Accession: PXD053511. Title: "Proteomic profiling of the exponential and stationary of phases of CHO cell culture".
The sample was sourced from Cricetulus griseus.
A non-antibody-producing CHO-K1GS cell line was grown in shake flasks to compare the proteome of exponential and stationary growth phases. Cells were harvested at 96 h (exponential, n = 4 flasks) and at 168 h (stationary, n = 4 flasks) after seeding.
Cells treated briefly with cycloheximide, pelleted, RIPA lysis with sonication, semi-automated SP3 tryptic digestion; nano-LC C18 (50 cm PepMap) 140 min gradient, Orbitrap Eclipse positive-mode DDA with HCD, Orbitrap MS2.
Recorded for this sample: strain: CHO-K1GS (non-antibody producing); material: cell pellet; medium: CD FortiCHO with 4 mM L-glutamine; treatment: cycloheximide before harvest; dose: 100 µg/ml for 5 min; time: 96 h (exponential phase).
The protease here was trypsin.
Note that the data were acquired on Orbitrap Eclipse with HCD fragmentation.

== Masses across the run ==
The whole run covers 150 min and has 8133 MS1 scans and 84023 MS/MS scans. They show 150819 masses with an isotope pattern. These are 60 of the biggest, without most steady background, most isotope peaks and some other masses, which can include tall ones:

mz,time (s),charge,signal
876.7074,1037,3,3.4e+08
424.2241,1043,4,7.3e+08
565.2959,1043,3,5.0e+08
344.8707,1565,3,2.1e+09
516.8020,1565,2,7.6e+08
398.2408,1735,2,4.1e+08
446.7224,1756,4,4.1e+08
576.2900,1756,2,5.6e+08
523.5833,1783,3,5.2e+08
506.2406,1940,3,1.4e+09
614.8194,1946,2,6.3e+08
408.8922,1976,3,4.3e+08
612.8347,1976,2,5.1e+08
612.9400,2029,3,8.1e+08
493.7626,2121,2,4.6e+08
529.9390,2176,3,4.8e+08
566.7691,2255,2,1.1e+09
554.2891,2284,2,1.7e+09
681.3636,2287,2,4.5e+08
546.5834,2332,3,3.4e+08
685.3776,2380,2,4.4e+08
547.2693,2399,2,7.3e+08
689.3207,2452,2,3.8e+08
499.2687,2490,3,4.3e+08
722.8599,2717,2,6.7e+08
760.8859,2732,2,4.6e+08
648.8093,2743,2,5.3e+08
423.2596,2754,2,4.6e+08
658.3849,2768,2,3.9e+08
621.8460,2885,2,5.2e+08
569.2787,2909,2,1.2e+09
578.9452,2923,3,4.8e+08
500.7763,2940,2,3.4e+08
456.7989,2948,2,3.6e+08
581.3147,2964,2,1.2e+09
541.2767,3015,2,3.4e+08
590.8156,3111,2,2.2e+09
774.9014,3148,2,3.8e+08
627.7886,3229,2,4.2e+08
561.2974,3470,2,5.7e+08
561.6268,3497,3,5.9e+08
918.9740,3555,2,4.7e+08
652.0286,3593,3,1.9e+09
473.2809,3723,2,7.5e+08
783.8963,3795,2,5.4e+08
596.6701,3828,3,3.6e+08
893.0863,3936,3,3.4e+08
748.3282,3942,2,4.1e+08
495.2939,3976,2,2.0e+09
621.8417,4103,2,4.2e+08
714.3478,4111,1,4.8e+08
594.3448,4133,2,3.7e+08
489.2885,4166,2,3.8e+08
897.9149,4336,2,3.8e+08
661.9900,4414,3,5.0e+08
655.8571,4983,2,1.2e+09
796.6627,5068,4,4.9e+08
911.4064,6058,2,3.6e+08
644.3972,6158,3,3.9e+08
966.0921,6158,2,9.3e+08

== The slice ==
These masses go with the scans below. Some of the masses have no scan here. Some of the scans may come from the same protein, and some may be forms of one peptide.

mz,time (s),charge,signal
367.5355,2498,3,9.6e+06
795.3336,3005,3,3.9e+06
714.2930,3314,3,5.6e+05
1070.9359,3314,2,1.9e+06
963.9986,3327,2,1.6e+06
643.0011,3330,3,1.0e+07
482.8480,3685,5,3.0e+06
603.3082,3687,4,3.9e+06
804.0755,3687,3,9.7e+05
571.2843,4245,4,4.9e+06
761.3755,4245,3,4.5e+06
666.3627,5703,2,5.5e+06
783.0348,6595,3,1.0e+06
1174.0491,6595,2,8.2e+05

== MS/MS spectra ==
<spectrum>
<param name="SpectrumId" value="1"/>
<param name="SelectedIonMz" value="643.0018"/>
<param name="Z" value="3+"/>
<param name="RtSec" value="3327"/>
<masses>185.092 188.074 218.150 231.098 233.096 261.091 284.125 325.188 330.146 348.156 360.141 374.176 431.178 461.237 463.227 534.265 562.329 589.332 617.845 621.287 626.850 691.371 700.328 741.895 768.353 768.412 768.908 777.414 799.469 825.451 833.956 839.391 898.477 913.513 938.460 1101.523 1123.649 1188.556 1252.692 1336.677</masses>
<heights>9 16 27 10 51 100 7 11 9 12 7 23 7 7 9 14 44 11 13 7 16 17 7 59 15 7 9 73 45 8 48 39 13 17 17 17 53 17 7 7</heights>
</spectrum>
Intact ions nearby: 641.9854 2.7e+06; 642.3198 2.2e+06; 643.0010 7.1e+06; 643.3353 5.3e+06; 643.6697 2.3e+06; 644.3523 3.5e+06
Best match: MEIATEEPLNPIKQDAK 99%
Peaks accounted for: 218.150 (y2) | 231.098 (int TE) | 233.096 (a2) | 261.091 (b2) | 325.188 (int PLN) | 360.141 (int TEE) | 374.176 (b3) | 431.178 (int ATEE) | 461.237 (y4) | 562.329 (y10 2+) | 589.332 (y5) | 617.845 (y11-H2O 2+) | 626.850 (y11 2+) | 691.371 (y12 2+) | 741.895 (y13 2+) | 768.412 (y14-H2O 2+) | 768.908 (y14-NH3 2+) | 777.414 (y14 2+) | 799.469 (y7) | 825.451 (y15-NH3 2+) | 833.956 (y15 2+) | 898.477 (y16 2+) | 913.513 (y8) | 1123.649 (y10) | 1252.692 (y11)

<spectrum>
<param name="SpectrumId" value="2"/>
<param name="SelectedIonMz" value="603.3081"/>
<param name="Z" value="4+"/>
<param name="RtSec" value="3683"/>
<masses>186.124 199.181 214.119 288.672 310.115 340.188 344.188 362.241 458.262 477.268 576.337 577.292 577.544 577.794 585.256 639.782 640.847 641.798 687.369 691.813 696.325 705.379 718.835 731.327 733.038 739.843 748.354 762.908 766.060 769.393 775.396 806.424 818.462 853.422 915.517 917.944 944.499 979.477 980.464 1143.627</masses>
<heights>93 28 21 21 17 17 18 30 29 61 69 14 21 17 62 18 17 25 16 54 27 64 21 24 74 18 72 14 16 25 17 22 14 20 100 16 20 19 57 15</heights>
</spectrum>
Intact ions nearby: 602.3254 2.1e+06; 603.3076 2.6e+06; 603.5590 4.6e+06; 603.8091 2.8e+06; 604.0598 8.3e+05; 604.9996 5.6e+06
Best match: NVDGHYISPFHDIPLEVDSKK 99%
Peaks accounted for: 186.124 (a2) | 214.119 (b2) | 288.672 (y5 2+) | 310.115 (int DGH) | 340.188 (int PLE) | 344.188 (y6-H2O 2+) | 362.241 (y3) | 458.262 (y8 2+) | 477.268 (y4) | 576.337 (y5) | 640.847 (y11 2+) | 687.369 (y6-H2O) | 691.813 (b12 2+) | 705.379 (y6) | 733.038 (y19 3+) | 739.843 (b13-NH3 2+) | 748.354 (b13 2+) | 762.908 (y13 2+) | 766.060 (y20 3+) | 806.424 (y14 2+) | 818.462 (y7) | 853.422 (b15 2+) | 915.517 (y8) | 917.944 (b16 2+) | 944.499 (y16 2+) | 1143.627 (y10)

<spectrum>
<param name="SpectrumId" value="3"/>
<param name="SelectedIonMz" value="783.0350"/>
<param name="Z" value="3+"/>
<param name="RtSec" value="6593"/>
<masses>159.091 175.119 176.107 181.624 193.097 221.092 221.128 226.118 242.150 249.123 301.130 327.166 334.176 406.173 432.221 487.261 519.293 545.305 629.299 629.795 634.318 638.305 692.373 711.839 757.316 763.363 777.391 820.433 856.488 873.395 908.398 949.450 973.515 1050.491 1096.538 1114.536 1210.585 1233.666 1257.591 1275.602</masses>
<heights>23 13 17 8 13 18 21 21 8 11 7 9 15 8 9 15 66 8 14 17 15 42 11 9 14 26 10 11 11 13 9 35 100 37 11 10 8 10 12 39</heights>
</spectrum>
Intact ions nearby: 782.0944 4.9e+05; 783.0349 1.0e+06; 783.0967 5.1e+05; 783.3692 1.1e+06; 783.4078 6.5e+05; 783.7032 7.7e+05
Best match: GYIWNYGAFPQTWEDPFQK 99%
Peaks accounted for: 159.091 (W immonium) | 193.097 (a2) | 221.092 (b2) | 226.118 (int PQ) | 301.130 (int WN) | 327.166 (int PQT) | 334.176 (b3) | 406.173 (int NYGA) | 519.293 (y4) | 629.299 (y10-H2O 2+) | 629.795 (y10-NH3 2+) | 634.318 (y5) | 638.305 (y10 2+) | 711.839 (y11 2+) | 757.316 (int PQTWED) | 763.363 (y6) | 908.398 (b8-NH3) | 949.450 (y7) | 1050.491 (y8) | 1257.591 (y10-H2O) | 1275.602 (y10)

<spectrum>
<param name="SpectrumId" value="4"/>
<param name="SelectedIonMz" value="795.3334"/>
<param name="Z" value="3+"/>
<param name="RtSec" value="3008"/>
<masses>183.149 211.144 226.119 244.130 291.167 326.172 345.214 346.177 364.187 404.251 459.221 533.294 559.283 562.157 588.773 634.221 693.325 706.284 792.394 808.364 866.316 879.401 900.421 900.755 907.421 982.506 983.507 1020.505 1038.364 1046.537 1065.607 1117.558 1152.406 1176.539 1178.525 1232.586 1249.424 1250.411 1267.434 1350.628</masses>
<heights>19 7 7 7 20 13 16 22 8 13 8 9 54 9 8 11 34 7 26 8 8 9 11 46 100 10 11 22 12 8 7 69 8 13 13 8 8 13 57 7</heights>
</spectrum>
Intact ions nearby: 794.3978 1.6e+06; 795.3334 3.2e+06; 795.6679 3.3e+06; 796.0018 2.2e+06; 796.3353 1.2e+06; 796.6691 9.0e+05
Best match: DKNTSC[Carbamidomethyl]C[Carbamidomethyl]GDNDPIDVC[Carbamidomethyl]EIGSK 99%
Peaks accounted for: 183.149 (int PI-CO) | 211.144 (int PI) | 226.119 (b2-H2O) | 244.130 (b2) | 291.167 (y3) | 326.172 (int DPI) | 404.251 (y4) | 459.221 (b4) | 533.294 (y5) | 559.283 (y10 2+) | 634.221 (b11 2+) | 693.325 (y6) | 706.284 (b6) | 792.394 (y7) | 866.316 (b7) | 907.421 (y8) | 1020.505 (y9) | 1038.364 (b9) | 1117.558 (y10) | 1152.406 (b10) | 1232.586 (y11) | 1249.424 (b11-H2O) | 1250.411 (b11-NH3) | 1267.434 (b11)

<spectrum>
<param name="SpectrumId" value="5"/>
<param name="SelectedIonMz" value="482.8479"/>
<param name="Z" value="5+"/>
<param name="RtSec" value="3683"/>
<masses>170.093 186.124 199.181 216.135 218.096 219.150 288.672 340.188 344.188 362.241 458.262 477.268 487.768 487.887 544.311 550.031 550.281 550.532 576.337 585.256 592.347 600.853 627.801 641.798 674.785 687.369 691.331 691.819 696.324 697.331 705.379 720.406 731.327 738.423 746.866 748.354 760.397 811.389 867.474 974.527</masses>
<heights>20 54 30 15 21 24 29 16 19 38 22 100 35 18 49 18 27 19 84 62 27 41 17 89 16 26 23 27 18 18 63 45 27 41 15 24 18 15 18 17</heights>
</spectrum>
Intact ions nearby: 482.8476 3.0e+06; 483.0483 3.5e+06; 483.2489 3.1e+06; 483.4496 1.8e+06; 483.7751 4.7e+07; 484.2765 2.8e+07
Same neutral mass as scan 2, in a different charge state and at about the same time. The peaks in common include scan 2's b13 2+, y3, y4, y5, y5 2+, y6 and y8 2+.
Best match: NVDGHYISPFHDIPLEVDSKK 90%
Peaks accounted for: 186.124 (a2) | 288.672 (y5 2+) | 340.188 (int PLE) | 344.188 (y6-H2O 2+) | 362.241 (y3) | 458.262 (y8 2+) | 477.268 (y4) | 576.337 (y5) | 687.369 (y6-H2O) | 705.379 (y6) | 748.354 (b13 2+)

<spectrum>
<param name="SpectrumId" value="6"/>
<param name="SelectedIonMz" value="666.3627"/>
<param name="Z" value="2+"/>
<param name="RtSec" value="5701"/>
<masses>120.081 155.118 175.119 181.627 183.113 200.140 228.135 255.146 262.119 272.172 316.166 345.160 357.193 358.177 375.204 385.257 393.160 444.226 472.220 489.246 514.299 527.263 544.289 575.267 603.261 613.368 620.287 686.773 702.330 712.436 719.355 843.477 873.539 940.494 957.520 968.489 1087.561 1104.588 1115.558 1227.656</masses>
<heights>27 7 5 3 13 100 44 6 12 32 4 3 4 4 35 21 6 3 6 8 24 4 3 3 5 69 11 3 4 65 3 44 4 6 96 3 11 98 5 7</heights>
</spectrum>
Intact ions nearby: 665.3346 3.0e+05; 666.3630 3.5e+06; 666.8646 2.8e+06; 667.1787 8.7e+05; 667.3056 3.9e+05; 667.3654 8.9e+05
Best match: NLFNMVVEIPR 99%
Peaks accounted for: 120.081 (F immonium) | 175.119 (y1) | 200.140 (a2) | 228.135 (b2) | 255.146 (y2-NH3) | 262.119 (int FN) | 272.172 (y2) | 345.160 (int NMV) | 357.193 (b3-H2O) | 358.177 (b3-NH3) | 375.204 (b3) | 385.257 (y3) | 393.160 (int FNM) | 444.226 (int NMVV) | 472.220 (b4-NH3) | 489.246 (b4) | 514.299 (y4) | 544.289 (y9-NH3 2+) | 603.261 (b5-NH3) | 613.368 (y5) | 620.287 (b5) | 702.330 (b6-NH3) | 712.436 (y6) | 719.355 (b6) | 843.477 (y7) | 940.494 (y8-NH3) | 957.520 (y8) | 1087.561 (y9-NH3) | 1104.588 (y9)

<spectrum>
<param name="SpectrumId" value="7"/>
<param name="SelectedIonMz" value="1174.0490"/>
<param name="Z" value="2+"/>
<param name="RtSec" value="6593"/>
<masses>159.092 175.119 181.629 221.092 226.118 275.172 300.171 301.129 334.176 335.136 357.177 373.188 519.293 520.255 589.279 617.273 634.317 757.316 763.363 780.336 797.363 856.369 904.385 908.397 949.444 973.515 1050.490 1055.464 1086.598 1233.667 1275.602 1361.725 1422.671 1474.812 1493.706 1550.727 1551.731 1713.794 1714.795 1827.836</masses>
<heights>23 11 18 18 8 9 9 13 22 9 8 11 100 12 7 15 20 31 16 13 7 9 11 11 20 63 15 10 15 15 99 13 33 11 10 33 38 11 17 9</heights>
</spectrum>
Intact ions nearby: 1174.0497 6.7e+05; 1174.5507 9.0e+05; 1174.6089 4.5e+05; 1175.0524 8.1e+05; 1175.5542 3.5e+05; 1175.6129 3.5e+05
Same neutral mass as scan 3, at another charge and at about the same time. Recurring here: scan 3's b2, b3, y4, y5, y6, y7, y8 and y10.
Best match: GYIWNYGAFPQTWEDPFQK 99%
Peaks accounted for: 159.092 (W immonium) | 221.092 (b2) | 226.118 (int PQ) | 275.172 (y2) | 300.171 (int IW) | 301.129 (int WN) | 334.176 (b3) | 335.136 (int NYG) | 373.188 (int FPQ) | 519.293 (y4) | 520.255 (b4) | 617.273 (b5-NH3) | 634.317 (y5) | 757.316 (int PQTWED) | 763.363 (y6) | 780.336 (b6-NH3) | 797.363 (b6) | 908.397 (b8-NH3) | 949.444 (y7) | 1050.490 (y8) | 1055.464 (b9-NH3) | 1275.602 (y10) | 1422.671 (y11) | 1493.706 (y12) | 1550.727 (y13) | 1551.731 (y13 isotope) | 1827.836 (y15)
Probably co-isolated: QLDVSSNELQFLPVELC[Carbamidomethyl]SLR/2 at m/z 1174.10, with 175.119 (y1) | 357.177 (b3) | 973.515 (y8) | 1086.598 (y9) | 1233.667 (y10) | 1361.725 (y11) | 1474.812 (y12)

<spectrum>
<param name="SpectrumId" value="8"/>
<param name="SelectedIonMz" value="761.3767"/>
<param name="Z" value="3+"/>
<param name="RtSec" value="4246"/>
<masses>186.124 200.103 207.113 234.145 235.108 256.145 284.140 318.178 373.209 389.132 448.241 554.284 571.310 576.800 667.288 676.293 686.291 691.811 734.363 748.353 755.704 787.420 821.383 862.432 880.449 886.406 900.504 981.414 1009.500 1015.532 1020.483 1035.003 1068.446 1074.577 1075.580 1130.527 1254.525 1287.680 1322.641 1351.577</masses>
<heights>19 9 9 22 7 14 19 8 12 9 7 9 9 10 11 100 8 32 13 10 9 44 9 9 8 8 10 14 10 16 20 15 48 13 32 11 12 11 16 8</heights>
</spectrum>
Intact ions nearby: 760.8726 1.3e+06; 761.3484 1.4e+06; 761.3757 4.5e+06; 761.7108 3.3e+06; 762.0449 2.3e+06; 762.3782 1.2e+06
Compared with scan 5, the neutral mass is about 128.09 Da lighter. Shared peaks include that scan's b13 2+. Moved by the same mass: that scan's y3 to 234.145 (y2 here), y5 to 448.241 (y4 here).
Best match: NVDGHYISPFHDIPLEVDSK 99%
Peaks accounted for: 186.124 (a2) | 234.145 (y2) | 448.241 (y4) | 554.284 (int PLEVD) | 576.800 (y10 2+) | 686.291 (b6) | 691.811 (b12 2+) | 748.353 (b13 2+) | 755.704 (p-NH3 3+) | 787.420 (y7) | 880.449 (y15 2+) | 886.406 (b8) | 900.504 (y8) | 1015.532 (y9) | 1035.003 (y18 2+) | 1130.527 (b10)
Probably co-isolated: GDGPWFQYPTPEK/2 at m/z 761.36, with 373.209 (y3) | 571.310 (y5) | 862.432 (y7) | 1009.500 (y8)

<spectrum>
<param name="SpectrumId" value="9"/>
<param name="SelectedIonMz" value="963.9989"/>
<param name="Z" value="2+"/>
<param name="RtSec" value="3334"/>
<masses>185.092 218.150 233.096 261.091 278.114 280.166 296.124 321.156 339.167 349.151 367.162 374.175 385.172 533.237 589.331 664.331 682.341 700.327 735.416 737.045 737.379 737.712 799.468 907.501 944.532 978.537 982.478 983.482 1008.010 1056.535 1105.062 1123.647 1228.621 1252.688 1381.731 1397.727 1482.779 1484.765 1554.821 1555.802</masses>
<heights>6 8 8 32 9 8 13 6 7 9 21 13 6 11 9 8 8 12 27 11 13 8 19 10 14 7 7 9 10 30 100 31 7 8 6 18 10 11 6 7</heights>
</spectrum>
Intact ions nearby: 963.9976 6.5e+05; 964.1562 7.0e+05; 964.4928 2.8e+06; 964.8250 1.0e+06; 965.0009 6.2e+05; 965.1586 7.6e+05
Same neutral mass as scan 1, in a different charge state and at about the same time. Recurring here: scan 1's b2, b3, y2, y5, y7, y10 and y11.
Best match: MEIATEEPLNPIKQDAK 99%
Peaks accounted for: 218.150 (y2) | 233.096 (a2) | 261.091 (b2) | 374.175 (b3) | 589.331 (y5) | 799.468 (y7) | 1123.647 (y10) | 1252.688 (y11) | 1381.731 (y12) | 1482.779 (y13)

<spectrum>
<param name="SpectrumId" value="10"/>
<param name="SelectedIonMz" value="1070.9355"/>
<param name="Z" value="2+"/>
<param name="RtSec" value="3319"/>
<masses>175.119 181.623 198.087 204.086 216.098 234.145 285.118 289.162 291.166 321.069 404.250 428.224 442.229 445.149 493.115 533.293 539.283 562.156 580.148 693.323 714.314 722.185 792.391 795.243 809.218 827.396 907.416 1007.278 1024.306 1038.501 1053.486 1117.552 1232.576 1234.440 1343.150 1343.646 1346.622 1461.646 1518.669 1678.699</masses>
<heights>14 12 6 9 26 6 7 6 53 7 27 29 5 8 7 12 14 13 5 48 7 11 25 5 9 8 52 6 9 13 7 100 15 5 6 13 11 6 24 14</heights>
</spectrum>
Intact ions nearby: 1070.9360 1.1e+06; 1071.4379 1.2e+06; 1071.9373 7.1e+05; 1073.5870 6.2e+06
Against scan 4, the neutral mass is about 243.12 Da lighter. The peaks in common include scan 4's y3, y4, y5, y6, y7, y8, y10 and y11. Shifted by that mass: scan 4's b4 to 216.098 (b2 here), b9 to 795.243 (b7 here), b11 to 1024.306 (b9 here).
Best match: NTSC[Carbamidomethyl]C[Carbamidomethyl]GDNDPIDVC[Carbamidomethyl]EIGSK 99%
Peaks accounted for: 198.087 (b2-H2O) | 216.098 (b2) | 234.145 (y2) | 285.118 (b3-H2O) | 291.166 (y3) | 321.069 (int C[Carbamidomethyl]C[Carbamidomethyl]) | 404.250 (y4) | 445.149 (b4-H2O) | 493.115 (int C[Carbamidomethyl]C[Carbamidomethyl]GD) | 533.293 (y5) | 693.323 (y6) | 714.314 (int PIDVC[Carbamidomethyl]E) | 792.391 (y7) | 795.243 (b7) | 907.416 (y8) | 1007.278 (b9-NH3) | 1024.306 (b9) | 1117.552 (y10) | 1232.576 (y11) | 1234.440 (b11) | 1346.622 (y12) | 1461.646 (y13) | 1518.669 (y14) | 1678.699 (y15)

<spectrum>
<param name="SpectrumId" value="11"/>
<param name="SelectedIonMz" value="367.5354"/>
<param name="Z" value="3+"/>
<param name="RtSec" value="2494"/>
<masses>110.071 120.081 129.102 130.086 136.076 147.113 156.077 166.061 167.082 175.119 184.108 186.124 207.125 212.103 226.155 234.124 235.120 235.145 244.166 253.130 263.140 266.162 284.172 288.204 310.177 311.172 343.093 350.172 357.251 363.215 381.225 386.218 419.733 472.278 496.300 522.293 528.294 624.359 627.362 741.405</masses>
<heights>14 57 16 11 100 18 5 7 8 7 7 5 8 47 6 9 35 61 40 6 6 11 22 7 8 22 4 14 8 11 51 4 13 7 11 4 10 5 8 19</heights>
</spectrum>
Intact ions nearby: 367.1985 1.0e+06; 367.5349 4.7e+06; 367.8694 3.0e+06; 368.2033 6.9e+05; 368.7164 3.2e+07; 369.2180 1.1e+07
Best match: YVPNVFPHK 99%
Peaks accounted for: 110.071 (H immonium) | 120.081 (F immonium) | 129.102 (y1-H2O) | 130.086 (y1-NH3) | 136.076 (Y immonium) | 147.113 (y1) | 184.108 (int PN-CO) | 207.125 (int PH-CO) | 212.103 (int PN) | 235.120 (int PH) | 235.145 (a2) | 263.140 (b2) | 266.162 (y2-H2O) | 284.172 (y2) | 311.172 (int VPN) | 363.215 (y3-H2O) | 381.225 (y3) | 419.733 (y7 2+) | 528.294 (y4) | 627.362 (y5) | 741.405 (y6)

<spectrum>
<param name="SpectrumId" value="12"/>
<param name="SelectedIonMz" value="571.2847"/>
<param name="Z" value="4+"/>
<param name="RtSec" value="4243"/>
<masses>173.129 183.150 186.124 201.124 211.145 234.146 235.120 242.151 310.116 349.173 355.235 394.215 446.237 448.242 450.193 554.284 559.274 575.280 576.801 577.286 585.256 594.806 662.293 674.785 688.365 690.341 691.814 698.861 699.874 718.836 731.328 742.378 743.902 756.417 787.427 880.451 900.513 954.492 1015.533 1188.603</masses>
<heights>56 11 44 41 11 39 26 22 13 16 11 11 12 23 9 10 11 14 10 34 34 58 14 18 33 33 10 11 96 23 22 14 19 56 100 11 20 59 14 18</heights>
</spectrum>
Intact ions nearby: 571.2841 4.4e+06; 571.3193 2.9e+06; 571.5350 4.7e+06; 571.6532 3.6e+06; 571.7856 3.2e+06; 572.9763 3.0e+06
Same neutral mass as scan 8, at another charge and at about the same time. Recurring here: scan 8's b12 2+, y2, y4, y7, y8, y9, y10 2+ and y15 2+.
Best match: NVDGHYISPFHDIPLEVDSK 99%
Peaks accounted for: 186.124 (a2) | 234.146 (y2) | 310.116 (int DGH) | 349.173 (y3) | 394.215 (y7 2+) | 448.242 (y4) | 554.284 (int PLEVD) | 559.274 (y5-H2O) | 576.801 (y10 2+) | 577.286 (y5) | 690.341 (y18 3+) | 691.814 (b12 2+) | 698.861 (y12 2+) | 742.378 (y13 2+) | 787.427 (y7) | 880.451 (y15 2+) | 900.513 (y8) | 1015.533 (y9)
Probably co-isolated: GALIVLEGVDR/2 at m/z 571.33, with 242.151 (b3) | 355.235 (b4) | 446.237 (y4) | 575.280 (y5) | 688.365 (y6)

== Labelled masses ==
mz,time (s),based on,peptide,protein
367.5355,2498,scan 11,YVPNVFPHK,inorganic diphosphatase (A0A8C2M1F1)
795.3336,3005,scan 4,DKNTSC[Carbamidomethyl]C[Carbamidomethyl]GDNDPIDVC[Carbamidomethyl]EIGSK,inorganic diphosphatase (A0A8C2M1F1)
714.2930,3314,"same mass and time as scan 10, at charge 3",NTSC[Carbamidomethyl]C[Carbamidomethyl]GDNDPIDVC[Carbamidomethyl]EIGSK,inorganic diphosphatase (A0A8C2M1F1)
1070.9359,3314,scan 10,NTSC[Carbamidomethyl]C[Carbamidomethyl]GDNDPIDVC[Carbamidomethyl]EIGSK,inorganic diphosphatase (A0A8C2M1F1)
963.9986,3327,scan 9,MEIATEEPLNPIKQDAK,inorganic diphosphatase (A0A8C2M1F1)
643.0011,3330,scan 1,MEIATEEPLNPIKQDAK,inorganic diphosphatase (A0A8C2M1F1)
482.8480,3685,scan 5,NVDGHYISPFHDIPLEVDSKK,inorganic diphosphatase (A0A8C2M1F1)
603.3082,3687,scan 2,NVDGHYISPFHDIPLEVDSKK,inorganic diphosphatase (A0A8C2M1F1)
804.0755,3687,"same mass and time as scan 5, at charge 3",NVDGHYISPFHDIPLEVDSKK,inorganic diphosphatase (A0A8C2M1F1)
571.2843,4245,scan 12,NVDGHYISPFHDIPLEVDSK,inorganic diphosphatase (A0A8C2M1F1)
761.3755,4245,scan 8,NVDGHYISPFHDIPLEVDSK,inorganic diphosphatase (A0A8C2M1F1)
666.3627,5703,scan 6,NLFNMVVEIPR,inorganic diphosphatase (A0A8C2M1F1)
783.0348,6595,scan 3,GYIWNYGAFPQTWEDPFQK,inorganic diphosphatase (A0A8C2M1F1)
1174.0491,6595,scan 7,GYIWNYGAFPQTWEDPFQK,inorganic diphosphatase (A0A8C2M1F1)

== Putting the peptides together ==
- Scans 1, 2, 3, 4, 5, 6, 7, 8, 9, 10, 11 and 12: 8 peptides of inorganic diphosphatase (LOC100756805, A0A8C2M1F1). These scans cover residues 49-69, 85-95, 101-117 and 123-171 of its 329 residues.